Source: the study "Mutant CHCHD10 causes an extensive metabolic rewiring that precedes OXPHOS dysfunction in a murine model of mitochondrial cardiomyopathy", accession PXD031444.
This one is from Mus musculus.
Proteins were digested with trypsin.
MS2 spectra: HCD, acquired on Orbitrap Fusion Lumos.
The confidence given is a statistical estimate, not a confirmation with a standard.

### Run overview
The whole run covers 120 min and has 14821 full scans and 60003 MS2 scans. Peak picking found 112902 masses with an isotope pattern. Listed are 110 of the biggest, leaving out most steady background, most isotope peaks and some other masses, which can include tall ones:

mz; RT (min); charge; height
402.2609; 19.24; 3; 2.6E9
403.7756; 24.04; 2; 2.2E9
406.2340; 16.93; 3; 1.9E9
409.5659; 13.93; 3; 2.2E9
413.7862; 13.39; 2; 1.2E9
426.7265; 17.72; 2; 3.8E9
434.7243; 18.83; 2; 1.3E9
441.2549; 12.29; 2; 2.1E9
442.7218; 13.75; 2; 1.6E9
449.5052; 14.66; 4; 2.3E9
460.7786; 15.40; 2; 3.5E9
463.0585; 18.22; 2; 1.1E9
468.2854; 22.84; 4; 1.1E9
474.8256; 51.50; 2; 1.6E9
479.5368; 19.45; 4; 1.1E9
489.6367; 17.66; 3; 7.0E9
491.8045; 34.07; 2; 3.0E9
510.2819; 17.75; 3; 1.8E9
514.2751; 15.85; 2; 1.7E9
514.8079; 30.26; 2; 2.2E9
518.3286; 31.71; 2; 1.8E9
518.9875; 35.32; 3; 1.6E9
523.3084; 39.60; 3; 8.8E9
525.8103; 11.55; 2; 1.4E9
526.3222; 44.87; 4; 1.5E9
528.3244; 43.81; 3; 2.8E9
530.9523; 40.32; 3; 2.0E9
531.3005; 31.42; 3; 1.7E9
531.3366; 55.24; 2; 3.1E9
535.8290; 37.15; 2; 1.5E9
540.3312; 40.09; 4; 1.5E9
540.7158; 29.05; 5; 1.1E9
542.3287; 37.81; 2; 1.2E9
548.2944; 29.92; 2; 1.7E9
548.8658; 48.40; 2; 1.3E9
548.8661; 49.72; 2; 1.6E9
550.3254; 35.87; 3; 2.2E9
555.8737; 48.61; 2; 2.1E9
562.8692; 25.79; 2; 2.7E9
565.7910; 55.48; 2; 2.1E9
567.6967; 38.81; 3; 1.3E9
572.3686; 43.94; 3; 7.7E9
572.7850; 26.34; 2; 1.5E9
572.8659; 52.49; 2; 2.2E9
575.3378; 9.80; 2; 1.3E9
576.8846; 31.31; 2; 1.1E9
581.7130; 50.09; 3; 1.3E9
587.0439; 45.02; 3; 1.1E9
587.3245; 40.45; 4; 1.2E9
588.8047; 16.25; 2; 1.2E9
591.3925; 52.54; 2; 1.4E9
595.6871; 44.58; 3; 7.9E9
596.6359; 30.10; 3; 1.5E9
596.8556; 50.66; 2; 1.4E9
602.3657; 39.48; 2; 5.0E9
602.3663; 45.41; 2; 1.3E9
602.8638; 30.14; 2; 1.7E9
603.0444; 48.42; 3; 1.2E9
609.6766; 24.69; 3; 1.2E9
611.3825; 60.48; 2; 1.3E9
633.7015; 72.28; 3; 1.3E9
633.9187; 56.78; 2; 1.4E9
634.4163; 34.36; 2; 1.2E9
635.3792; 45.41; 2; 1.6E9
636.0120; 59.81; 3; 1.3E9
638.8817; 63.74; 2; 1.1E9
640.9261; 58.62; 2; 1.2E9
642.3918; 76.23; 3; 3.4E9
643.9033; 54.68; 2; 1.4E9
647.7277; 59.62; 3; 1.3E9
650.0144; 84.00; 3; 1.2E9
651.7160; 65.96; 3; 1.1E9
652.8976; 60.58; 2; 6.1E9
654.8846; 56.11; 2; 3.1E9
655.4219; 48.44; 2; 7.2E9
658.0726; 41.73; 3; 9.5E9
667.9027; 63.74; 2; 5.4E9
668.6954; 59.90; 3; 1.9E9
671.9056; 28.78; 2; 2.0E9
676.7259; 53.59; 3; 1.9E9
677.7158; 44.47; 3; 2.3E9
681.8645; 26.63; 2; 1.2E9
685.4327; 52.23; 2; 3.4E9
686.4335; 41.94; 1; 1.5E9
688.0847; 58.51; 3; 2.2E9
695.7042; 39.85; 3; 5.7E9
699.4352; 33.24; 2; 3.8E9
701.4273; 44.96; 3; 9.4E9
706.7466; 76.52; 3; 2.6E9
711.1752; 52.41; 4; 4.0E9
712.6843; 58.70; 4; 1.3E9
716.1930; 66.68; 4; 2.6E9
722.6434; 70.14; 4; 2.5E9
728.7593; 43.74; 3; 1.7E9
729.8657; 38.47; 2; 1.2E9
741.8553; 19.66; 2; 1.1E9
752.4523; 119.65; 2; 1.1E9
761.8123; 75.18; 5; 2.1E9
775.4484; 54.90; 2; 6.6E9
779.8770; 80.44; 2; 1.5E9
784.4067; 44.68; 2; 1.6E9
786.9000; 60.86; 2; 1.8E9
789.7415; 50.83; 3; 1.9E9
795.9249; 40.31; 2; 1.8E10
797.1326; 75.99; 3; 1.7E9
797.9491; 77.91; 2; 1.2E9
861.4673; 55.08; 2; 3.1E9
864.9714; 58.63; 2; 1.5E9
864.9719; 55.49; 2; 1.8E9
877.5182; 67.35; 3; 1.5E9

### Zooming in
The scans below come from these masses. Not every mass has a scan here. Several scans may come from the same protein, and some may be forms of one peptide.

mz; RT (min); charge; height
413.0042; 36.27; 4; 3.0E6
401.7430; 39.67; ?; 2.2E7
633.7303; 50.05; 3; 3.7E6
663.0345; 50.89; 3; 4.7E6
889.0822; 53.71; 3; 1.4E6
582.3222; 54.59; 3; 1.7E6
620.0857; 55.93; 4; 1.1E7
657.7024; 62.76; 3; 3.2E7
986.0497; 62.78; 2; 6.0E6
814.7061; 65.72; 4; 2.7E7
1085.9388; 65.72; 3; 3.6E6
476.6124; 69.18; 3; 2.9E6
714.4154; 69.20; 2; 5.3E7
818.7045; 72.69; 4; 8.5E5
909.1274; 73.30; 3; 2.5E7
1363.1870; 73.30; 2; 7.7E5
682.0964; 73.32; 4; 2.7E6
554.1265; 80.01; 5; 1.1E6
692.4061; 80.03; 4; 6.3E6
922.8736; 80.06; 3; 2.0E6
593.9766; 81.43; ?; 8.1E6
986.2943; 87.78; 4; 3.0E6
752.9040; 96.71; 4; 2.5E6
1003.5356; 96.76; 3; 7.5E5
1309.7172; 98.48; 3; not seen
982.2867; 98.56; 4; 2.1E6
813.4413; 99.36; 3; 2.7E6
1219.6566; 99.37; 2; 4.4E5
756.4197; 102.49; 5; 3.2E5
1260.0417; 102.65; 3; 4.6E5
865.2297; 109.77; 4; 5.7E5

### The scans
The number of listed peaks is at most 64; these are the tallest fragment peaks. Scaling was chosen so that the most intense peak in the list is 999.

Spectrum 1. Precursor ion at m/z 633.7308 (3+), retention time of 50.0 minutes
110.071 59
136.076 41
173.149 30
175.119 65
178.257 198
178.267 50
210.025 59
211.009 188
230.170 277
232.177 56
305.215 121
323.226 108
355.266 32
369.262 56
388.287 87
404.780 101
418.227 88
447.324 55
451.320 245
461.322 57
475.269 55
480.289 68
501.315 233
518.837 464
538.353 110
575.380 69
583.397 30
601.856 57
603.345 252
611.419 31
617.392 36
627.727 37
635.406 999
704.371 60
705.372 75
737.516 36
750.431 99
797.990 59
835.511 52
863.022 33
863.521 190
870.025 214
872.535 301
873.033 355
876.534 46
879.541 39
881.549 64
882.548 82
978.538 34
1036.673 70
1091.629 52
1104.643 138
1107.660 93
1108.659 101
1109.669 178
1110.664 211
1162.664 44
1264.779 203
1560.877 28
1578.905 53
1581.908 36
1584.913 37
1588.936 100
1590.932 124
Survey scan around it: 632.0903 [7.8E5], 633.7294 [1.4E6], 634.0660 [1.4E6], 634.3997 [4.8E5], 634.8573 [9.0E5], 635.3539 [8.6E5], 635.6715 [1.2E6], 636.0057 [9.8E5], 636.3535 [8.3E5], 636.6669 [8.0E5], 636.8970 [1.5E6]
Fragment ions: 451.32 (y1), 538.35 (y2), 635.41 (y3), 750.43 (y4), 863.52 (y5), 978.54 (y6), 1091.63 (y7), 1162.66 (y8), 737.52 (b1), 369.26 (b1++), 404.78 (b2++), 461.32 (b3++), 1036.67 (b4), 518.84 (b4++), 575.38 (b5++), 1264.78 (b6), 617.39 (y3-H2O), 627.73 (precursor-H2O+++), 305.22 (intact tag)
Possible peptides:
1. [TMTpro]-K[TMTpro]ALDLDPSK[TMTpro] (confidence 99%)

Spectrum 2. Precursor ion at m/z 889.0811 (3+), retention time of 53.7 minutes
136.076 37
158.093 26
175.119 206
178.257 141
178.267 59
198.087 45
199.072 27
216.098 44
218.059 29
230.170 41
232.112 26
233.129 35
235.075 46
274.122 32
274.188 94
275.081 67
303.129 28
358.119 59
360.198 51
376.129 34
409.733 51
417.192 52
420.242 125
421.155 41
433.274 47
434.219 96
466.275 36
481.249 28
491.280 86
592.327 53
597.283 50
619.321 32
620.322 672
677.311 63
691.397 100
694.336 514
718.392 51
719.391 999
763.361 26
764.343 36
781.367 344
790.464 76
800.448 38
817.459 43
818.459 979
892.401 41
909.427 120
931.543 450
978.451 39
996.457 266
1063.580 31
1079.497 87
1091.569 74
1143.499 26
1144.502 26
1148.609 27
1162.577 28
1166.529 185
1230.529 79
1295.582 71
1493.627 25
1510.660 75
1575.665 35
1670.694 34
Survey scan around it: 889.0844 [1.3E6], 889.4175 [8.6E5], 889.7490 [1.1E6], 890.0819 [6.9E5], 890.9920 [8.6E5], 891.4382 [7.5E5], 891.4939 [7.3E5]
Fragment ions: 175.12 (y1), 274.19 (y2), 434.22 (y3), 597.28 (y4), 694.34 (y5), 781.37 (y6), 909.43 (y7), 996.46 (y8), 1143.50 (y9), 1230.53 (y10), 420.24 (b1), 491.28 (b2), 620.32 (b3), 719.39 (b4), 818.46 (b5), 931.54 (b6), 1091.57 (b7), 158.09 (y1-NH3), 417.19 (y3-NH3), 677.31 (y5-NH3), 763.36 (y6-H2O), 764.34 (y6-NH3), 892.40 (y7-NH3), 978.45 (y8-H2O), 1079.50 (y9-CH4SO), 1166.53 (y10-CH4SO), 1510.66 (y14-CH4SO), 1670.69 (y15-CH4SO), 800.45 (b5-H2O), 592.33 (a3), 691.40 (a4), 790.46 (a5), 1063.58 (a7), 198.09 (internal-SQ-H2O), 216.10 (internal-SQ), 218.06 (internal-C[Carbamidomethyl]G), 235.08 (internal-SM[Oxidation]), 274.12 (internal-LC[Carbamidomethyl]), 275.08 (internal-C[Carbamidomethyl]GG), 303.13 (internal-SQS), 376.13 (internal-C[Carbamidomethyl]GGT), 421.16 (internal-PYC[Carbamidomethyl]), 136.08 (imm. Y), 1144.50 (y9 iso1)
Possible peptides:
1. [TMTpro]-DAEVVLC[Carbamidomethyl]GGTESM[Oxidation]SQSPYC[Carbamidomethyl]VR (confidence 99%)

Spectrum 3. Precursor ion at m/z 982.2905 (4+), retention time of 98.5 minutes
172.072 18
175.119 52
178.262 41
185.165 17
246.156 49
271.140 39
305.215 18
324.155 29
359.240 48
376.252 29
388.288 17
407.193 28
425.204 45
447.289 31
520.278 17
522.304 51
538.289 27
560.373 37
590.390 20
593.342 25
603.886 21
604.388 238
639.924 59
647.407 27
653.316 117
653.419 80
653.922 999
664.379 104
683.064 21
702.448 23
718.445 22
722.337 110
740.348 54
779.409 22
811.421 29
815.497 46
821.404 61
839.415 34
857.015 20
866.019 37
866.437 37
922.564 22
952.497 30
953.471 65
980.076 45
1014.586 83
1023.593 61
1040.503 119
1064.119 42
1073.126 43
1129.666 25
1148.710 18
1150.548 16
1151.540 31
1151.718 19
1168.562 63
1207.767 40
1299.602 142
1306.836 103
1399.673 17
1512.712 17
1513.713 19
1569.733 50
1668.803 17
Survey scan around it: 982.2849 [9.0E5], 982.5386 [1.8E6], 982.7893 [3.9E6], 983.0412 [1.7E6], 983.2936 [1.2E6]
Fragment ions: 175.12 (y1), 246.16 (y2), 359.24 (y3), 522.30 (y4), 593.34 (y5), 664.38 (y6), 779.41 (y7), 866.44 (y8), 953.47 (y9), 1040.50 (y10), 1168.56 (y11), 1299.60 (y12), 1512.71 (y14), 1569.73 (y15), 1668.80 (y16), 376.25 (b1), 447.29 (b2), 560.37 (b3), 647.41 (b4), 718.45 (b5), 1207.77 (b7), 604.39 (b7++), 1306.84 (b8), 653.92 (b8++), 702.45 (b9++), 815.50 (b11++), 866.02 (b12++), 922.56 (b13++), 980.08 (b14++), 1023.59 (b15++), 1073.13 (b16++), 1129.67 (b17++), 1150.55 (y11-H2O), 1151.54 (y11-NH3), 857.02 (b12-H2O++), 1014.59 (b15-H2O++), 1064.12 (b16-H2O++), 172.07 (internal-GN), 271.14 (internal-VGN), 324.16 (internal-PPE), 425.20 (internal-PPET), 538.29 (internal-PPETI), 653.32 (internal-PPETID), 305.22 (intact tag), 1513.71 (y14 iso1)
Possible peptides:
1. [TMTpro]-AALSAGK[TMTpro]VPPETIDSVIVGNVMQSSSDAAYLAR (confidence 99%)

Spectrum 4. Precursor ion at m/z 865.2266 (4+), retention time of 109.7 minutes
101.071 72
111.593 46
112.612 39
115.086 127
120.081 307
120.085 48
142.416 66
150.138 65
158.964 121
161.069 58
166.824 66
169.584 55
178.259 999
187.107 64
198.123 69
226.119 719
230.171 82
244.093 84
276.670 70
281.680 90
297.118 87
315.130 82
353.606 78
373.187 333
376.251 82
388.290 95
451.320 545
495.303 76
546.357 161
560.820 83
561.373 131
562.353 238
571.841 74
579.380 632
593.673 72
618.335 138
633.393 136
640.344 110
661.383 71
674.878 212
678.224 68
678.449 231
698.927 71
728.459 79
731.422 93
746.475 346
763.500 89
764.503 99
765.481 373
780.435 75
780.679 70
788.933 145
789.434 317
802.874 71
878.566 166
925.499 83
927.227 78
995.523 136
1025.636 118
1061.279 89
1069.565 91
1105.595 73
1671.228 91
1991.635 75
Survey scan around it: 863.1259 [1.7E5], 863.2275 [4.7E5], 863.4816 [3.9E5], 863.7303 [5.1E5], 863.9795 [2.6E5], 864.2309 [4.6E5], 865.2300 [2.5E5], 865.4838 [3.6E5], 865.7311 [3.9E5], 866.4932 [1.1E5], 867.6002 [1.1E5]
Fragment ions: 451.32 (y1), 579.38 (y2), 678.45 (y3), 765.48 (y4), 878.57 (y5), 1025.64 (y6), 495.30 (b7++), 560.82 (b8++), 618.34 (b9++), 674.88 (b10++), 731.42 (b11++), 788.93 (b12++), 995.52 (b16++), 561.37 (y2-H2O), 562.35 (y2-NH3), 281.68 (y2-NH3++), 101.07 (a2), 297.12 (internal-NEA-H2O), 315.13 (internal-NEA), 373.19 (internal-PQF), 120.08 (imm. F)
Possible peptides:
1. AGLSLK[TMTpro]DMDLIDVNEAFAPQFLSVQK[TMTpro] (confidence 99%)

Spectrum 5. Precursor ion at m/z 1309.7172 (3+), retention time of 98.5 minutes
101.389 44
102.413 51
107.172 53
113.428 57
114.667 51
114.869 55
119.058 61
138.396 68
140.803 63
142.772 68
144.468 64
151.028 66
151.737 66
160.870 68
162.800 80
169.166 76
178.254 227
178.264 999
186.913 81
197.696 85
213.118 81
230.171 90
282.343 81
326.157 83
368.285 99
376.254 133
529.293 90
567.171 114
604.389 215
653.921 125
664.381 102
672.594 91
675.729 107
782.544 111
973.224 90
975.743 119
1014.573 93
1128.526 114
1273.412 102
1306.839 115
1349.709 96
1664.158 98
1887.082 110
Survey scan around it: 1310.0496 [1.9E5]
Fragment ions: 664.38 (y6), 376.25 (b1), 604.39 (b7++), 1306.84 (b8), 653.92 (b8++)
Possible peptides:
1. [TMTpro]-AALSAGK[TMTpro]VPPETIDSVIVGNVMQSSSDAAYLAR at M+1 (confidence 60%)
2. none of these (confidence 40%)

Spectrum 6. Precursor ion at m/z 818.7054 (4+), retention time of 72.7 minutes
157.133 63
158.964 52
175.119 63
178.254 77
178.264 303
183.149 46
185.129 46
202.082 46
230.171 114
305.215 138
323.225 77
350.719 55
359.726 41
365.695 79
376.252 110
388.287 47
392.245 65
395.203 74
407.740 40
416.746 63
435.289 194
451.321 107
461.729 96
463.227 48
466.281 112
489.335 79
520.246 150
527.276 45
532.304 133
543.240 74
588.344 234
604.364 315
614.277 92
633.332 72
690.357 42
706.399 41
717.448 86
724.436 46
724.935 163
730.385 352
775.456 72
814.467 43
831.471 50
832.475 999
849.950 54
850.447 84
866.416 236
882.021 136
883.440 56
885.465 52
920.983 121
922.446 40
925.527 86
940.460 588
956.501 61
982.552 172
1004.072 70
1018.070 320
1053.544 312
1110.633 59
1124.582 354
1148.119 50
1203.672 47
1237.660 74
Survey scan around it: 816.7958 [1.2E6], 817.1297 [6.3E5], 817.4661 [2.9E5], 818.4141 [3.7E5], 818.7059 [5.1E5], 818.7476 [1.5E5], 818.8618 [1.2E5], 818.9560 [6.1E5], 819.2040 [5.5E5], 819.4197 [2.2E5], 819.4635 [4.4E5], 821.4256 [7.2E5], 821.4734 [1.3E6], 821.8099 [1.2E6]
Fragment ions: 175.12 (y1), 463.23 (y5), 520.25 (y6), 633.33 (y7), 730.39 (y8), 365.70 (y8++), 883.44 (y9), 940.46 (y10), 1053.54 (y11), 527.28 (y11++), 1124.58 (y12), 1237.66 (y13), 376.25 (b1), 489.34 (b2), 604.36 (b3), 717.45 (b4), 832.48 (b5), 724.94 (b8++), 775.46 (b9++), 882.02 (b11++), 925.53 (b12++), 982.55 (b14++), 1018.07 (b15++), 866.42 (y9-NH3), 922.45 (y10-H2O), 461.73 (y10-H2O++), 814.47 (b5-H2O), 157.13 (internal-AI-CO), 185.13 (internal-AI), 202.08 (internal-SGG), 395.20 (internal-ALGH[Oxidation]), 305.22 (intact tag)
Possible peptides:
1. [TMTpro]-ALDLDPSK[TMTpro]TNVSGGAIALGH[Oxidation]PLGGSGSR (confidence 90%)

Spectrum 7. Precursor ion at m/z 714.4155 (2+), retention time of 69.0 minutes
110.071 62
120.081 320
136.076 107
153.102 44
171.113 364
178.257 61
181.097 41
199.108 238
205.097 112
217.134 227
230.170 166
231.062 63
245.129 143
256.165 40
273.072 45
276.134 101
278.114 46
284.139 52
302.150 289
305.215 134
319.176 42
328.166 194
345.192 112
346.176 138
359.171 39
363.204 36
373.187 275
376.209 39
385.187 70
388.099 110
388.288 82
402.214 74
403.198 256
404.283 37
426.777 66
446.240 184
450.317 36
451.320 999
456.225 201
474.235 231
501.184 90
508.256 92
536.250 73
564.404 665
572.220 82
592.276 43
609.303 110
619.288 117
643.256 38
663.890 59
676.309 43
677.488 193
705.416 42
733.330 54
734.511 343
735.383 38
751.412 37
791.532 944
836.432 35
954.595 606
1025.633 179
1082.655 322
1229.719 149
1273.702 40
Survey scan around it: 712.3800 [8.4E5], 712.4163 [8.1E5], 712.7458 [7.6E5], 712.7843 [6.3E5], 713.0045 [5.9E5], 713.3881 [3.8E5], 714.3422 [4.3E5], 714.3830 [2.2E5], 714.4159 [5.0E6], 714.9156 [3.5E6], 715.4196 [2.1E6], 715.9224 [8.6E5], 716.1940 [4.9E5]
Fragment ions: 451.32 (y1), 564.40 (y2), 677.49 (y3), 734.51 (y4), 791.53 (y5), 954.60 (y6), 1025.63 (y7), 1082.66 (y8), 1229.72 (y9), 663.89 (y10++), 199.11 (b2), 346.18 (b3), 403.20 (b4), 474.24 (b5), 181.10 (b2-H2O), 328.17 (b3-H2O), 385.19 (b4-H2O), 456.23 (b5-H2O), 619.29 (b6-H2O), 676.31 (b7-H2O), 733.33 (b8-H2O), 171.11 (a2), 446.24 (a5), 705.42 (precursor-H2O++), 205.10 (internal-FG), 217.13 (internal-PF-CO), 245.13 (internal-PF), 276.13 (internal-FGA), 278.11 (internal-YGG), 302.15 (internal-PFG), 373.19 (internal-PFGA), 536.25 (internal-PFGAY), 120.08 (imm. F), 136.08 (imm. Y), 305.22 (intact tag)
Possible peptides:
1. TPFGAYGGLLK[TMTpro] (confidence 99%)

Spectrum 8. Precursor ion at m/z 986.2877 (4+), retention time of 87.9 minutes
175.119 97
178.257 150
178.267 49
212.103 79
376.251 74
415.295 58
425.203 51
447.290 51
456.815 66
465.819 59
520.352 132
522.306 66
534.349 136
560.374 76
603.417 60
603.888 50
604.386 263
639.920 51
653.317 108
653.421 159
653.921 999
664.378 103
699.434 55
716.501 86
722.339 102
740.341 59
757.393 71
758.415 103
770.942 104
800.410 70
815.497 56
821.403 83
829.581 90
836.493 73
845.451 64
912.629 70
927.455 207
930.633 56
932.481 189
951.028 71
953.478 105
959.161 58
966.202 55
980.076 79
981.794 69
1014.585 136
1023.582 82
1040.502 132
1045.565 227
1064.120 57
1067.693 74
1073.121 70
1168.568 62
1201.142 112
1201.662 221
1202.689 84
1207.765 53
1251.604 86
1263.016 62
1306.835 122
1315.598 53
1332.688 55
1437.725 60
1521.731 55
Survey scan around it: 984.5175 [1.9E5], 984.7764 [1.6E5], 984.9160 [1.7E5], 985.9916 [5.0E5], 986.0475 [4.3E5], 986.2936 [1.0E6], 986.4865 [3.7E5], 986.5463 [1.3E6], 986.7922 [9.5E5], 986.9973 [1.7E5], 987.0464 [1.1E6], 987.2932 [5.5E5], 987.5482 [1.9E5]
Relative to scan 3, the neutral mass is about 15.99 Da heavier. Shared peaks include scan 3's b15++, b16++, y1, y4, y6, y9, y10 and y11. Moved by the same mass: that scan's y12 to 1315.60.
Fragment ions: 175.12 (y1), 522.31 (y4), 664.38 (y6), 953.48 (y9), 1040.50 (y10), 1168.57 (y11), 1315.60 (y12), 376.25 (b1), 447.29 (b2), 560.37 (b3), 1207.77 (b7), 604.39 (b7++), 1306.84 (b8), 653.92 (b8++), 815.50 (b11++), 980.08 (b14++), 1023.58 (b15++), 1073.12 (b16++), 1251.60 (y12-CH4SO), 1521.73 (y15-CH4SO), 1014.59 (b15-H2O++), 1064.12 (b16-H2O++), 425.20 (internal-PPET), 653.32 (internal-PPETID)
Possible peptides:
1. [TMTpro]-AALSAGK[TMTpro]VPPETIDSVIVGNVM[Oxidation]QSSSDAAYLAR (confidence 99%)

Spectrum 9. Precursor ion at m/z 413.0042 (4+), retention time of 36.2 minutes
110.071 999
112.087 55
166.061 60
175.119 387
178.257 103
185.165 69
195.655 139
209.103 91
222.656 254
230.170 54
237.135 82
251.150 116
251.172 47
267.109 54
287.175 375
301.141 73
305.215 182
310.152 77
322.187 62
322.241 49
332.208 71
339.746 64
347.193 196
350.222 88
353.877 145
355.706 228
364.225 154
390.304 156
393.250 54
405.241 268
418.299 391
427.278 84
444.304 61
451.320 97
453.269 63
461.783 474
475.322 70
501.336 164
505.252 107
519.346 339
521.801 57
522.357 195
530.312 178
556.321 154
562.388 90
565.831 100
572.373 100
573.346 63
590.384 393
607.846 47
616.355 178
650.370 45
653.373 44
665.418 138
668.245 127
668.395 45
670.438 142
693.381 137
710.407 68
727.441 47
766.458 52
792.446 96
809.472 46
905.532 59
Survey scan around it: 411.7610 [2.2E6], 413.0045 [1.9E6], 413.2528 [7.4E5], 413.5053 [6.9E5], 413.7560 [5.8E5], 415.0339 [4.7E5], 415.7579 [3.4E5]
Fragment ions: 175.12 (y1), 444.30 (y3), 222.66 (y3++), 573.35 (y4), 287.18 (y4++), 710.41 (y5), 355.71 (y5++), 809.47 (y6), 405.24 (y6++), 461.78 (y7++), 530.31 (y8++), 353.88 (y8+++), 565.83 (y9++), 616.36 (y10++), 418.30 (b1), 519.35 (b2), 590.38 (b3), 727.44 (b4), 364.23 (b4++), 427.28 (y3-NH3), 556.32 (y4-NH3), 693.38 (y5-NH3), 347.19 (y5-NH3++), 792.45 (y6-NH3), 905.53 (y7-NH3), 453.27 (y7-NH3++), 521.80 (y8-NH3++), 607.85 (y10-NH3++), 501.34 (b2-H2O), 572.37 (b3-H2O), 390.30 (a1), 562.39 (a3), 209.10 (internal-AH), 237.14 (internal-VH), 251.15 (internal-HL), 267.11 (internal-HE), 310.15 (internal-TAH), 322.19 (internal-AHL), 110.07 (imm. H), 112.09 (imm. R-NH3), 305.22 (intact tag)
Possible peptides:
1. [TMTpro]-ITAHLVHELRR (confidence 99%)

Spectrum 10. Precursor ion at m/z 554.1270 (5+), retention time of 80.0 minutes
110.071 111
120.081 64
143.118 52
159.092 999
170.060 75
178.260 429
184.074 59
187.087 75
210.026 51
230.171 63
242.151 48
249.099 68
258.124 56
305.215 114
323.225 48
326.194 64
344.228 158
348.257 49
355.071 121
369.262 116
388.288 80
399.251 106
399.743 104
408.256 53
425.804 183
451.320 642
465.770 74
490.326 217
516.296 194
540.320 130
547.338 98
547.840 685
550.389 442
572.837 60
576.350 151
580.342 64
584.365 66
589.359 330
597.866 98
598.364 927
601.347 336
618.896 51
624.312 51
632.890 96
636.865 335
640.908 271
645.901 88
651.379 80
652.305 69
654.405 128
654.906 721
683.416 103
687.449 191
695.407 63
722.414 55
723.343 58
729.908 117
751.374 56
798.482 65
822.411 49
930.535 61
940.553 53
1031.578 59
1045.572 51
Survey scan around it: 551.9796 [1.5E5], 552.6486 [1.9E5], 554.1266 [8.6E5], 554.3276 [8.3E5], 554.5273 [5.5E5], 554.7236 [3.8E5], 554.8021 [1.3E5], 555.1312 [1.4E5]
Fragment ions: 451.32 (y1), 550.39 (y2), 687.45 (y3), 344.23 (y3++), 408.26 (y4++), 930.54 (y5), 465.77 (y5++), 1031.58 (y6), 516.30 (y6++), 572.84 (y7++), 601.35 (y8++), 636.87 (y9++), 729.91 (y10++), 369.26 (b1++), 425.80 (b2++), 490.33 (b3++), 547.84 (b4++), 598.36 (b5++), 654.91 (b6++), 798.48 (y4-NH3), 399.74 (y4-NH3++), 589.36 (b5-H2O++), 645.90 (b6-H2O++), 242.15 (internal-AGL), 258.12 (internal-WA), 110.07 (imm. H), 159.09 (imm. W), 305.22 (intact tag)
Possible peptides:
1. [TMTpro]-K[TMTpro]LEDTLWAGLTDQHVK[TMTpro] (confidence 99%)

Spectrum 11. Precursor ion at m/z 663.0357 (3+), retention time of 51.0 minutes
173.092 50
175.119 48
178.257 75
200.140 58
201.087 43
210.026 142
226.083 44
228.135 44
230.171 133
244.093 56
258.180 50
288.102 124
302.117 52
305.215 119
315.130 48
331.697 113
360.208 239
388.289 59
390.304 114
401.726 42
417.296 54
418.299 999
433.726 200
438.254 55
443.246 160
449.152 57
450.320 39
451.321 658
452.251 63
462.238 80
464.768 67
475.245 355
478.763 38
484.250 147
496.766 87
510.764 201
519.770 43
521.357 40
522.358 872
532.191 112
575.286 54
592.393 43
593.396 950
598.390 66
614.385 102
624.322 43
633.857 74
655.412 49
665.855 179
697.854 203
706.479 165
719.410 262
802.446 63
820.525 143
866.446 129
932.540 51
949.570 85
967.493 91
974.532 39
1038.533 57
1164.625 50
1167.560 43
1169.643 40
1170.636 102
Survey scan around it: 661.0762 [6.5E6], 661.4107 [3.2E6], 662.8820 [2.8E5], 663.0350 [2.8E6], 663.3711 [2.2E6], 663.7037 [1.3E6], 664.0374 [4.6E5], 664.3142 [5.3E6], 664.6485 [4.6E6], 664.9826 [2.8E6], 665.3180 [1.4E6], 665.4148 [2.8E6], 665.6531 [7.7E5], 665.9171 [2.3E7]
Fragment ions: 451.32 (y1), 522.36 (y2), 593.40 (y3), 706.48 (y4), 820.53 (y5), 949.57 (y6), 418.30 (b1), 719.41 (b4), 866.45 (b5), 967.49 (b6), 1038.53 (b7), 932.54 (y6-NH3), 598.39 (b3-CH4SO), 655.41 (b4-CH4SO), 802.45 (b5-CH4SO), 974.53 (b7-CH4SO), 390.30 (a1), 173.09 (internal-TA), 200.14 (internal-NL-CO), 201.09 (internal-AE), 226.08 (internal-EN-H2O), 228.14 (internal-NL), 244.09 (internal-EN), 302.12 (internal-PM[Oxidation]G), 315.13 (internal-AEN), 449.15 (internal-PM[Oxidation]GM[Oxidation]), 305.22 (intact tag)
Possible peptides:
1. [TMTpro]-LPM[Oxidation]GM[Oxidation]TAENLAAK[TMTpro] (confidence 99%)

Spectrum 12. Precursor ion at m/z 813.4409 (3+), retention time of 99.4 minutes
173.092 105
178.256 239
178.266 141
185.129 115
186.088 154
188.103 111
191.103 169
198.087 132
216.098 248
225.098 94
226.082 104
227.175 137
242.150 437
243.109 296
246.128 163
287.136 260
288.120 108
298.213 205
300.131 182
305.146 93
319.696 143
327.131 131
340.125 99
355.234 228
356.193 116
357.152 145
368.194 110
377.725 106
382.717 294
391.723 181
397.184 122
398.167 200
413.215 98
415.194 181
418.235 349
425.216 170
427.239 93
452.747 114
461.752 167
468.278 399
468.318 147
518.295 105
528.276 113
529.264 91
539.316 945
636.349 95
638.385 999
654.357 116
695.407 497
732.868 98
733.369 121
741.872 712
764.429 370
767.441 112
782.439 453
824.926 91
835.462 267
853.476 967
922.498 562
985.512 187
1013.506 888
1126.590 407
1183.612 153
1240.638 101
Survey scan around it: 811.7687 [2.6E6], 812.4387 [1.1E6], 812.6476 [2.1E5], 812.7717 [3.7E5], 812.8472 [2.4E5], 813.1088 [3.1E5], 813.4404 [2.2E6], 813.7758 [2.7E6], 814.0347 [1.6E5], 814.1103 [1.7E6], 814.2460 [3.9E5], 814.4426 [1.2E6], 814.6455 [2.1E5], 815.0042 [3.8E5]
Fragment ions: 191.10 (y2), 305.15 (y3), 468.28 (b1), 539.32 (b2), 638.39 (b3), 695.41 (b4), 782.44 (b5), 853.48 (b6), 1013.51 (b7), 1126.59 (b8), 1183.61 (b9), 1240.64 (b10), 173.09 (y2-H2O), 287.14 (y3-H2O), 288.12 (y3-NH3), 415.19 (y4-H2O), 528.28 (y5-H2O), 529.26 (y5-NH3), 764.43 (b5-H2O), 835.46 (b6-H2O), 985.51 (a7), 185.13 (internal-IA), 186.09 (internal-GQ), 188.10 (internal-NT-CO), 198.09 (internal-NT-H2O), 216.10 (internal-NT), 227.18 (internal-LI), 242.15 (internal-IQ), 243.11 (internal-QN), 298.21 (internal-IAL), 300.13 (internal-GGGQ), 355.23 (internal-IIQ), 356.19 (internal-IQN), 468.32 (internal-LIIQ)
Possible peptides:
1. [TMTpro]-YAVGSAC[Carbamidomethyl]IGGGQGIALIIQNTA (confidence 99%)

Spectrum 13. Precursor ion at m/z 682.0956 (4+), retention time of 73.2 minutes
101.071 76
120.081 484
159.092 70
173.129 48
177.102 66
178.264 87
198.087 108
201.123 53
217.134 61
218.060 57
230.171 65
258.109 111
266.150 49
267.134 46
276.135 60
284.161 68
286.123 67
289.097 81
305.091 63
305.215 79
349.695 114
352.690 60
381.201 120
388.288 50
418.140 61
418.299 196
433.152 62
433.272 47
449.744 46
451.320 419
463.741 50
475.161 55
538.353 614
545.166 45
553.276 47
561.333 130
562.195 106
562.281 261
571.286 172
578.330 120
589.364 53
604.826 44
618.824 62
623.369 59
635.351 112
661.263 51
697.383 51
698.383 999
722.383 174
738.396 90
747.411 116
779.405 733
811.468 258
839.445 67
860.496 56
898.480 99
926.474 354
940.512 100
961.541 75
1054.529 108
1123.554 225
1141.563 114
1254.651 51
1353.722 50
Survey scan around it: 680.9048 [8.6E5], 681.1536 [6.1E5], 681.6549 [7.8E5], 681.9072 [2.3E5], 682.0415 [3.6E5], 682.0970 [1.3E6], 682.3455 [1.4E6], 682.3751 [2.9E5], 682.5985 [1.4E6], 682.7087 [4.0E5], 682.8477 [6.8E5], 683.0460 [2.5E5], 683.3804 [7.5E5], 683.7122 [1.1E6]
Fragment ions: 451.32 (y1), 538.35 (y2), 698.38 (y3), 349.70 (y3++), 811.47 (y4), 940.51 (y5), 418.30 (b1), 578.33 (b2), 635.35 (b3), 722.38 (b4), 779.41 (b5), 926.47 (b6), 1054.53 (b7), 1141.56 (b8), 1254.65 (b9), 1353.72 (b10), 1123.55 (b8-H2O), 898.48 (a6), 173.13 (internal-SI-CO), 201.12 (internal-SI), 218.06 (internal-C[Carbamidomethyl]G), 258.11 (internal-QE), 276.14 (internal-FQ), 289.10 (internal-C[Carbamidomethyl]Q), 305.09 (internal-C[Carbamidomethyl]GS), 418.14 (internal-C[Carbamidomethyl]QE), 433.15 (internal-SGC[Carbamidomethyl]Q), 475.16 (internal-GC[Carbamidomethyl]QE), 101.07 (imm. Q), 120.08 (imm. F), 305.22 (intact tag)
Possible peptides:
1. [TMTpro]-LC[Carbamidomethyl]GSGFQSIVSGC[Carbamidomethyl]QEIC[Carbamidomethyl]SK[TMTpro] (confidence 99%)

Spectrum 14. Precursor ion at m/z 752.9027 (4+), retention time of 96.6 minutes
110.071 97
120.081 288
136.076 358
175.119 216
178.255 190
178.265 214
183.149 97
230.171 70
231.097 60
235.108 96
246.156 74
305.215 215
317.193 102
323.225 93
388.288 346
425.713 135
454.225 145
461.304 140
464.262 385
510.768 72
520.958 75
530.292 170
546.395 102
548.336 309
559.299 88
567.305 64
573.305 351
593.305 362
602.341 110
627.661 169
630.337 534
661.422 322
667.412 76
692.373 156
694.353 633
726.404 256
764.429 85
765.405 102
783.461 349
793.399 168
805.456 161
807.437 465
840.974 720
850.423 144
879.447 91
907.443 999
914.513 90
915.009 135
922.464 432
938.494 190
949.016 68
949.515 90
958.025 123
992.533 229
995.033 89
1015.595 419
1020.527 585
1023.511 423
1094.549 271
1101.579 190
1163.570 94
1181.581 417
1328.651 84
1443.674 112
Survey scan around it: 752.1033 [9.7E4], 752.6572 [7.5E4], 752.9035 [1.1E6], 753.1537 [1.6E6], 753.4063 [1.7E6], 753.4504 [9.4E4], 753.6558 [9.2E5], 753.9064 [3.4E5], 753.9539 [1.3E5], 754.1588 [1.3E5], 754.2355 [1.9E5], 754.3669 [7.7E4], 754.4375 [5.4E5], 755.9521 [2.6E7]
Fragment ions: 175.12 (y1), 246.16 (y2), 317.19 (y3), 464.26 (y4), 593.31 (y5), 694.35 (y6), 807.44 (y7), 922.46 (y8), 1023.51 (y9), 1094.55 (y10), 1181.58 (y11), 1328.65 (y12), 1443.67 (y13), 938.49 (y14++), 995.03 (y15++), 559.30 (b5), 630.34 (b6), 793.40 (b7), 850.42 (b8), 425.71 (b8++), 907.44 (b9), 454.23 (b9++), 1020.53 (b10), 510.77 (b10++), 567.31 (b11++), 783.46 (b12++), 840.97 (b13++), 914.51 (b14++), 958.03 (b15++), 1101.58 (b18++), 1163.57 (y11-H2O), 949.02 (b15-H2O++), 949.52 (b15-NH3++), 602.34 (a6), 765.41 (a7), 879.45 (a9), 992.53 (a10), 231.10 (internal-TE), 235.11 (internal-AY), 546.40 (internal-LK[TMTpro]), 548.34 (internal-K[TMTpro]D), 661.42 (internal-LK[TMTpro]D), 120.08 (imm. F), 136.08 (imm. Y), 305.22 (intact tag), 915.01 (b14++ iso1)
Possible peptides:
1. RTPFGAYGGLLK[TMTpro]DFSATDLTEFAAR (confidence 99%)

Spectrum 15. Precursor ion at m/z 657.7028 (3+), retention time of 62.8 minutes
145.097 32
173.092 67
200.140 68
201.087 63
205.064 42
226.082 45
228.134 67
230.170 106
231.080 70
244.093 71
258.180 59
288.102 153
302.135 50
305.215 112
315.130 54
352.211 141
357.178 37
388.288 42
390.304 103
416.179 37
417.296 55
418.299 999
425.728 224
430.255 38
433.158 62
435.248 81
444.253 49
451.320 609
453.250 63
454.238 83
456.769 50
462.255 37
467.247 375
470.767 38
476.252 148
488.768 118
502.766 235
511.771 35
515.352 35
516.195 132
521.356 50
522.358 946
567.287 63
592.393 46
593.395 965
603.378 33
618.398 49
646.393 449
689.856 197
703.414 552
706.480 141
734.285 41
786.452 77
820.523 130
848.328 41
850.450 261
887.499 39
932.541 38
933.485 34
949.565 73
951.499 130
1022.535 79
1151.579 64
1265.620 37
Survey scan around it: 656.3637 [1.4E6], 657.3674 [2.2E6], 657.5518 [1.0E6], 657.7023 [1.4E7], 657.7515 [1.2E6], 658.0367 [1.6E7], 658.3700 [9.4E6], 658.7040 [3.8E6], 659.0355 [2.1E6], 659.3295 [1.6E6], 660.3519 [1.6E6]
Relative to scan 11, the neutral mass is about 16.00 Da lighter. The peaks in common include scan 11's b1, y1, y2, y3, y4, y5 and y6. Shifted by that mass: scan 11's b4 to 703.41, b5 to 850.45, b6 to 951.50, b7 to 1022.54.
Fragment ions: 451.32 (y1), 522.36 (y2), 593.40 (y3), 706.48 (y4), 820.52 (y5), 949.57 (y6), 418.30 (b1), 515.35 (b2), 646.39 (b3), 703.41 (b4), 850.45 (b5), 951.50 (b6), 1022.54 (b7), 1151.58 (b8), 1265.62 (b9), 932.54 (y6-NH3), 786.45 (b5-CH4SO), 887.50 (b6-CH4SO), 933.49 (b6-H2O), 390.30 (a1), 618.40 (a3), 145.10 (internal-TA-CO), 173.09 (internal-TA), 200.14 (internal-NL-CO), 201.09 (internal-AE), 205.06 (internal-GM[Oxidation]), 226.08 (internal-EN-H2O), 228.13 (internal-NL), 244.09 (internal-EN), 302.14 (internal-TAE), 315.13 (internal-AEN), 357.18 (internal-ENL), 416.18 (internal-TAEN), 433.16 (internal-PMGM[Oxidation]), 305.22 (intact tag)
Possible peptides:
1. [TMTpro]-LPMGM[Oxidation]TAENLAAK[TMTpro] (confidence 99%)

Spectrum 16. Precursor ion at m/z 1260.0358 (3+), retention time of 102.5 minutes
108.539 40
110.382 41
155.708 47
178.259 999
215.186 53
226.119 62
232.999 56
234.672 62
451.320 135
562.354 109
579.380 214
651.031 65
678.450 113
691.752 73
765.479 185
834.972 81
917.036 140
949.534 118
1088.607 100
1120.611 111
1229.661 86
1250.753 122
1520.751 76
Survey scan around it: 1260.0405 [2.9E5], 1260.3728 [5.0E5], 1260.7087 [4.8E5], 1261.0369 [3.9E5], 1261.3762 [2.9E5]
Relative to scan 4, this peptide measures about 320.21 Da heavier. The peaks in common include scan 4's y1, y2, y3 and y4. Shifted by that mass, divided by the ion's charge: scan 4's b10++ to 834.97.
Fragment ions: 451.32 (y1), 579.38 (y2), 678.45 (y3), 765.48 (y4), 1250.75 (y8), 834.97 (b10++), 562.35 (y2-NH3)
Possible peptides:
1. [TMTpro]-AGLSLK[TMTpro]DM[Oxidation]DLIDVNEAFAPQFLSVQK[TMTpro] (confidence 60%)
2. none of these (confidence 40%)

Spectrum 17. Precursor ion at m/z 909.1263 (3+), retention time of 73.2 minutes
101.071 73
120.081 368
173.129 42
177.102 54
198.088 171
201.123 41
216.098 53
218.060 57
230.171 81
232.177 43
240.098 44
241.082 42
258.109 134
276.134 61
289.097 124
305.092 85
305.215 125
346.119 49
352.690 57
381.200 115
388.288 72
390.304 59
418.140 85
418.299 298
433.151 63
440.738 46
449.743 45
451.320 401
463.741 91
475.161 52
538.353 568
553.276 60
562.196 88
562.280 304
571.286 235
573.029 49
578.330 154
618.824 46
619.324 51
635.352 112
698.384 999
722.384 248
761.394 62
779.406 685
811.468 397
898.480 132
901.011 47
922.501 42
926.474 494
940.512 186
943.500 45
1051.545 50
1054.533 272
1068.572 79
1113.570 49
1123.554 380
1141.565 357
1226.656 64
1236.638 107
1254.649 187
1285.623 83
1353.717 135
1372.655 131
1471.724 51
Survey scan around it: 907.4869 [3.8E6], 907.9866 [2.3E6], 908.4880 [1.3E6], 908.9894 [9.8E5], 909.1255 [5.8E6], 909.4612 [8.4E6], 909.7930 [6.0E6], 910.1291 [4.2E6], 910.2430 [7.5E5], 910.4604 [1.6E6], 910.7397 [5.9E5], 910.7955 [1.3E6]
Same neutral mass as scan 13, at another charge and at about the same time. Shared peaks include that scan's b8, b9, b10, y1, y2, y3, y4 and y5.
Fragment ions: 451.32 (y1), 538.35 (y2), 698.38 (y3), 811.47 (y4), 940.51 (y5), 1068.57 (y6), 1285.62 (y8), 1372.66 (y9), 1471.72 (y10), 418.30 (b1), 578.33 (b2), 635.35 (b3), 722.38 (b4), 779.41 (b5), 926.47 (b6), 1054.53 (b7), 1141.57 (b8), 1254.65 (b9), 1353.72 (b10), 922.50 (y5-H2O), 1051.55 (y6-NH3), 761.39 (b5-H2O), 1123.55 (b8-H2O), 1236.64 (b9-H2O), 390.30 (a1), 898.48 (a6), 1113.57 (a8), 1226.66 (a9), 173.13 (internal-SI-CO), 198.09 (internal-QS-H2O), 201.12 (internal-SI), 216.10 (internal-QS), 218.06 (internal-C[Carbamidomethyl]G), 240.10 (internal-QE-H2O), 258.11 (internal-QE), 276.13 (internal-FQ), 289.10 (internal-C[Carbamidomethyl]Q), 305.09 (internal-C[Carbamidomethyl]GS), 346.12 (internal-GC[Carbamidomethyl]Q), 418.14 (internal-C[Carbamidomethyl]QE), 433.15 (internal-SGC[Carbamidomethyl]Q), 475.16 (internal-GC[Carbamidomethyl]QE), 101.07 (imm. Q), 120.08 (imm. F), 305.22 (intact tag)
Possible peptides:
1. [TMTpro]-LC[Carbamidomethyl]GSGFQSIVSGC[Carbamidomethyl]QEIC[Carbamidomethyl]SK[TMTpro] (confidence 99%)

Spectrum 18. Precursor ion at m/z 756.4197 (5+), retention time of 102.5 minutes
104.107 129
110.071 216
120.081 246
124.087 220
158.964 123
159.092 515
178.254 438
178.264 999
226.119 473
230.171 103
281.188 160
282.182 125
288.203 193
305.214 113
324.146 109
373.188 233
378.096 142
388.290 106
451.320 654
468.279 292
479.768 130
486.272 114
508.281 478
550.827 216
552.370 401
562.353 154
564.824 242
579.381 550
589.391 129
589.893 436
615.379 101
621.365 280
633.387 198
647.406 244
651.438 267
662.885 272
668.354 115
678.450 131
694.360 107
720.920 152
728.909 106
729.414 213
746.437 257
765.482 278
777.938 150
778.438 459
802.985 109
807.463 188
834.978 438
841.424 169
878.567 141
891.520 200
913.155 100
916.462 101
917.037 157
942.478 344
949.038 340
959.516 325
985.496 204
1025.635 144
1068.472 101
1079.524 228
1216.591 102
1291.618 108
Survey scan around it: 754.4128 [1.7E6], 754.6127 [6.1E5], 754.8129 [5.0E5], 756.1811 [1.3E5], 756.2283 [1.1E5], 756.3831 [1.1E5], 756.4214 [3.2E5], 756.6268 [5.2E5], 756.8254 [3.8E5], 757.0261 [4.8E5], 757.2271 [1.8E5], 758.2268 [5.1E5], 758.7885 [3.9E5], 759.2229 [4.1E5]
Compared with scan 4, the neutral mass is about 320.18 Da heavier. The peaks in common include scan 4's y1, y2, y3, y4, y5 and y6. Moved by the same mass, divided by the ion's charge: scan 4's b8++ to 720.92, b9++ to 778.44, b10++ to 834.98, b11++ to 891.52, b12++ to 949.04.
Fragment ions: 451.32 (y1), 579.38 (y2), 678.45 (y3), 765.48 (y4), 878.57 (y5), 1025.64 (y6), 633.39 (b4), 589.89 (b6++), 647.41 (b7++), 720.92 (b8++), 778.44 (b9++), 834.98 (b10++), 891.52 (b11++), 949.04 (b12++), 562.35 (y2-NH3), 615.38 (b4-H2O), 373.19 (internal-PQF), 378.10 (internal-DM[Oxidation]D), 486.27 (internal-PQFL), 120.08 (imm. F), 305.21 (intact tag)
Possible peptides:
1. [TMTpro]-AGLSLK[TMTpro]DM[Oxidation]DLIDVNEAFAPQFLSVQK[TMTpro] (confidence 90%)

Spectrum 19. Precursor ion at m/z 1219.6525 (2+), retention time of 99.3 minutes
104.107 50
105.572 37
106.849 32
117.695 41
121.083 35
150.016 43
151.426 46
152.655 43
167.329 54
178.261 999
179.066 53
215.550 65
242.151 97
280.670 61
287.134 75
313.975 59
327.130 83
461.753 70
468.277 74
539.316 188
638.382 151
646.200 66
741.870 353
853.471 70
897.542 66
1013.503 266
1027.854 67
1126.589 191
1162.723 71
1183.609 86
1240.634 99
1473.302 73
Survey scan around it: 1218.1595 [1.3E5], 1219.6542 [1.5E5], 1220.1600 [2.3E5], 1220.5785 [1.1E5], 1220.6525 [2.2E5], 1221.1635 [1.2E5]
Same neutral mass as scan 12, in a different charge state and at about the same time. Shared peaks include that scan's b1, b2, b3, b6, b7, b8, b9 and b10.
Fragment ions: 468.28 (b1), 539.32 (b2), 638.38 (b3), 853.47 (b6), 1013.50 (b7), 1126.59 (b8), 1183.61 (b9), 1240.63 (b10), 287.13 (y3-H2O), 242.15 (internal-GIA)
Possible peptides:
1. [TMTpro]-YAVGSAC[Carbamidomethyl]IGGGQGIALIIQNTA (confidence 90%)

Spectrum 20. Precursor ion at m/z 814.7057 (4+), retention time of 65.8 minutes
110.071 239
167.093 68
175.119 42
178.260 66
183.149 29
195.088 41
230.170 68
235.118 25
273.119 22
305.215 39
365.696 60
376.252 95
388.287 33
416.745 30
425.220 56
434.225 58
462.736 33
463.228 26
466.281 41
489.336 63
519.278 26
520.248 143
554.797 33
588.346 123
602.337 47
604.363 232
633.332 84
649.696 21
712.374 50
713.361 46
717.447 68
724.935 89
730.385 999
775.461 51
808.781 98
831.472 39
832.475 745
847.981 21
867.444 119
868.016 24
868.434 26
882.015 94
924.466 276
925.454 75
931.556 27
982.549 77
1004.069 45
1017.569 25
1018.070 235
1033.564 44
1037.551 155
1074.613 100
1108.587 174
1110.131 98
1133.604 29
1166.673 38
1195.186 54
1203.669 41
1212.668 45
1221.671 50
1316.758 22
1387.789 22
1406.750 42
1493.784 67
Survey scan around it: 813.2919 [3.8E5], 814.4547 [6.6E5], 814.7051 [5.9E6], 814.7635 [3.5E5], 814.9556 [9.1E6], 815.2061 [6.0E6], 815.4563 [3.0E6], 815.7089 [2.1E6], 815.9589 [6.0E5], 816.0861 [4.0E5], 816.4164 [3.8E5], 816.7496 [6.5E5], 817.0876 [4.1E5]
Against scan 6, the neutral mass is about 16.00 Da lighter. Shared peaks include that scan's b14++, b15++, y1, y5, y6, y7, y8 and y8++. Shifted by that mass, divided by the ion's charge: scan 6's y9 to 867.44, y10 to 924.47, y11 to 1037.55, y11++ to 519.28, y12 to 1108.59.
Fragment ions: 175.12 (y1), 463.23 (y5), 520.25 (y6), 633.33 (y7), 730.39 (y8), 365.70 (y8++), 867.44 (y9), 434.23 (y9++), 924.47 (y10), 462.74 (y10++), 1037.55 (y11), 519.28 (y11++), 1108.59 (y12), 554.80 (y12++), 1221.67 (y13), 1406.75 (y16), 1493.78 (y17), 1212.67 (y23++), 808.78 (y23+++), 376.25 (b1), 489.34 (b2), 604.36 (b3), 717.45 (b4), 832.48 (b5), 724.94 (b8++), 775.46 (b9++), 882.02 (b11++), 982.55 (b14++), 1018.07 (b15++), 1074.61 (b16++), 1110.13 (b17++), 1166.67 (b18++), 1195.19 (b19++), 712.37 (y8-H2O), 713.36 (y8-NH3), 425.22 (y9-H2O++), 1203.67 (y13-H2O), 602.34 (y13-H2O++), 167.09 (internal-GH-CO), 195.09 (internal-GH), 235.12 (internal-HP), 273.12 (internal-SGGA), 931.56 (internal-PSK[TMTpro]TNV), 110.07 (imm. H), 305.22 (intact tag)
Possible peptides:
1. [TMTpro]-ALDLDPSK[TMTpro]TNVSGGAIALGHPLGGSGSR (confidence 99%)

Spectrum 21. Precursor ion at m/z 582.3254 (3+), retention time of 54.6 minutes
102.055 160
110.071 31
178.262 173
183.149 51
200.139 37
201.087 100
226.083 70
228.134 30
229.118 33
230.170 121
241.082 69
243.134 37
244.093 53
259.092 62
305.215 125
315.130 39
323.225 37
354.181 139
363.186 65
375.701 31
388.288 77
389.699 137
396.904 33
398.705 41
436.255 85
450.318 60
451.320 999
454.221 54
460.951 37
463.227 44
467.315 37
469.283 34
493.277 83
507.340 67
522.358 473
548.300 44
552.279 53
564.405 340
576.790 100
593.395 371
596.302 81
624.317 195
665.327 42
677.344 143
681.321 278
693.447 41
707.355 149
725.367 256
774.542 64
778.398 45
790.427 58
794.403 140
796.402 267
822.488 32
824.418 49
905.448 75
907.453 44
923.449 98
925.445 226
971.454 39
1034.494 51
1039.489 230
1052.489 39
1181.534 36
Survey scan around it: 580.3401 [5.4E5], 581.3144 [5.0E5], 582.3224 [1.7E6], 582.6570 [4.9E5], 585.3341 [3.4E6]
Compared with scan 15, this peptide measures about 226.13 Da lighter. The peaks in common include that scan's y1, y2 and y3. Moved by the same mass: that scan's b5 to 624.32 (b3 here), b6 to 725.37 (b4 here), b7 to 796.40 (b5 here), b8 to 925.45 (b6 here), b9 to 1039.49 (b7 here).
Fragment ions: 451.32 (y1), 522.36 (y2), 593.40 (y3), 436.26 (b1), 493.28 (b2), 624.32 (b3), 725.37 (b4), 796.40 (b5), 925.45 (b6), 1039.49 (b7), 707.36 (b4-H2O), 778.40 (b5-H2O), 200.14 (internal-NL-CO), 201.09 (internal-AE), 226.08 (internal-EN-H2O), 228.13 (internal-NL), 244.09 (internal-EN), 315.13 (internal-AEN), 102.06 (imm. E), 305.22 (intact tag)
Possible peptides:
1. [TMTpro]-MGMTAENLAAK[TMTpro] (confidence 99%)

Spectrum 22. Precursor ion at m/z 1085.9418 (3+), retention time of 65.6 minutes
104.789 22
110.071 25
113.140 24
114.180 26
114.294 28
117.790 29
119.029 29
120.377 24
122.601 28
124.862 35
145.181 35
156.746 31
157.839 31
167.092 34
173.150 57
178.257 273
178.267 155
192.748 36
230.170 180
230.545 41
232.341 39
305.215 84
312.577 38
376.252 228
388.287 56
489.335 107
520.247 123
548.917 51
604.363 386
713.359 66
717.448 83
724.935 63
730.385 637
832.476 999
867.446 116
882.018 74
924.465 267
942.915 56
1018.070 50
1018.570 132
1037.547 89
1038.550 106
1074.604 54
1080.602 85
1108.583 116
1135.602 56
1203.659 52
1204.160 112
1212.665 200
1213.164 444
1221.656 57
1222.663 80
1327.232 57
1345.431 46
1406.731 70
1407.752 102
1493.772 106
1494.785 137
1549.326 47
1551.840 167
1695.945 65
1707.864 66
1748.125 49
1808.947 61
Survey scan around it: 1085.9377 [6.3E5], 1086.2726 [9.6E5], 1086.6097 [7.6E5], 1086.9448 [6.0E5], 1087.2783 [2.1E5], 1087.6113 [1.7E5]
The same neutral mass as scan 20, at another charge and at about the same time. Shared peaks include scan 20's y6, y8, y9, y10, y11, y12, y17 and y23++.
Fragment ions: 520.25 (y6), 730.39 (y8), 867.45 (y9), 924.47 (y10), 1037.55 (y11), 1108.58 (y12), 1493.77 (y17), 1212.67 (y23++), 376.25 (b1), 489.34 (b2), 604.36 (b3), 717.45 (b4), 832.48 (b5), 724.94 (b8++), 882.02 (b11++), 1018.07 (b15++), 1074.60 (b16++), 713.36 (y8-NH3), 1203.66 (y13-H2O), 1204.16 (y23-NH3++), 110.07 (imm. H), 305.22 (intact tag), 1038.55 (y11 iso1), 1213.16 (y23++ iso1), 1494.79 (y17 iso1)
Possible peptides:
1. [TMTpro]-ALDLDPSK[TMTpro]TNVSGGAIALGHPLGGSGSR (confidence 99%)

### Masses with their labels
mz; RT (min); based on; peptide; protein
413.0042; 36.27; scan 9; [TMTpro]-ITAHLVHELRR; Acaa2
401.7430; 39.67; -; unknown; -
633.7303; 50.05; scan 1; [TMTpro]-K[TMTpro]ALDLDPSK[TMTpro]; Acaa2
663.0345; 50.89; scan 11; [TMTpro]-LPM[Oxidation]GM[Oxidation]TAENLAAK[TMTpro]; Acaa2
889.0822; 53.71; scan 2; [TMTpro]-DAEVVLC[Carbamidomethyl]GGTESM[Oxidation]SQSPYC[Carbamidomethyl]VR; Acaa2
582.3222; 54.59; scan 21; [TMTpro]-MGMTAENLAAK[TMTpro]; Acaa2
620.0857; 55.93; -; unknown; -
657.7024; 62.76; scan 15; [TMTpro]-LPMGM[Oxidation]TAENLAAK[TMTpro]; Acaa2
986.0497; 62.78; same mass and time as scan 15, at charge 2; [TMTpro]-LPMGM[Oxidation]TAENLAAK[TMTpro]; Acaa2
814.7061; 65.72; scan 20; [TMTpro]-ALDLDPSK[TMTpro]TNVSGGAIALGHPLGGSGSR; Acaa2
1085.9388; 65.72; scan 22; [TMTpro]-ALDLDPSK[TMTpro]TNVSGGAIALGHPLGGSGSR; Acaa2
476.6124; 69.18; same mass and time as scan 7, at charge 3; TPFGAYGGLLK[TMTpro]; Acaa2
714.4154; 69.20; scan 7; TPFGAYGGLLK[TMTpro]; Acaa2
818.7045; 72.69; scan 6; [TMTpro]-ALDLDPSK[TMTpro]TNVSGGAIALGH[Oxidation]PLGGSGSR; Acaa2
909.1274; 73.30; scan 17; [TMTpro]-LC[Carbamidomethyl]GSGFQSIVSGC[Carbamidomethyl]QEIC[Carbamidomethyl]SK[TMTpro]; Acaa2
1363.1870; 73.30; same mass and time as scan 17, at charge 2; [TMTpro]-LC[Carbamidomethyl]GSGFQSIVSGC[Carbamidomethyl]QEIC[Carbamidomethyl]SK[TMTpro]; Acaa2
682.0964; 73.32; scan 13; [TMTpro]-LC[Carbamidomethyl]GSGFQSIVSGC[Carbamidomethyl]QEIC[Carbamidomethyl]SK[TMTpro]; Acaa2
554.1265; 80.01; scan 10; [TMTpro]-K[TMTpro]LEDTLWAGLTDQHVK[TMTpro]; Acaa2
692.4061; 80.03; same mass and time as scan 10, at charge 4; [TMTpro]-K[TMTpro]LEDTLWAGLTDQHVK[TMTpro]; Acaa2
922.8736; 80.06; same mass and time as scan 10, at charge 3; [TMTpro]-K[TMTpro]LEDTLWAGLTDQHVK[TMTpro]; Acaa2
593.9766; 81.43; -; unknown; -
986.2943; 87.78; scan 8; [TMTpro]-AALSAGK[TMTpro]VPPETIDSVIVGNVM[Oxidation]QSSSDAAYLAR; Acaa2
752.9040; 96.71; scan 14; RTPFGAYGGLLK[TMTpro]DFSATDLTEFAAR; Acaa2
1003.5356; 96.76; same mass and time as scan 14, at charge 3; RTPFGAYGGLLK[TMTpro]DFSATDLTEFAAR; Acaa2
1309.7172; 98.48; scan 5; [TMTpro]-AALSAGK[TMTpro]VPPETIDSVIVGNVMQSSSDAAYLAR at M+1 (uncertain); Acaa2, if the peptide is right
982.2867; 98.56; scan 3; [TMTpro]-AALSAGK[TMTpro]VPPETIDSVIVGNVMQSSSDAAYLAR; Acaa2
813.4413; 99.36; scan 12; [TMTpro]-YAVGSAC[Carbamidomethyl]IGGGQGIALIIQNTA; Acaa2
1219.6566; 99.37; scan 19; [TMTpro]-YAVGSAC[Carbamidomethyl]IGGGQGIALIIQNTA; Acaa2
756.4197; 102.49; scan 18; [TMTpro]-AGLSLK[TMTpro]DM[Oxidation]DLIDVNEAFAPQFLSVQK[TMTpro]; Acaa2
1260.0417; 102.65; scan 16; [TMTpro]-AGLSLK[TMTpro]DM[Oxidation]DLIDVNEAFAPQFLSVQK[TMTpro] (uncertain); Acaa2, if the peptide is right
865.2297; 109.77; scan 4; AGLSLK[TMTpro]DMDLIDVNEAFAPQFLSVQK[TMTpro]; Acaa2

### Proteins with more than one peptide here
- Scans 1, 2, 3, 4, 6, 7, 8, 9, 10, 11, 12, 13, 14, 15, 17, 18, 19, 20, 21 and 22: 13 peptides of 3-ketoacyl-CoA thiolase, mitochondrial (Acaa2, Q8BWT1). These scans cover residues 14-71, 91-130, 143-171, 307-371 and 376-397 of its 397 residues. Scans 5 and 16 may belong here too.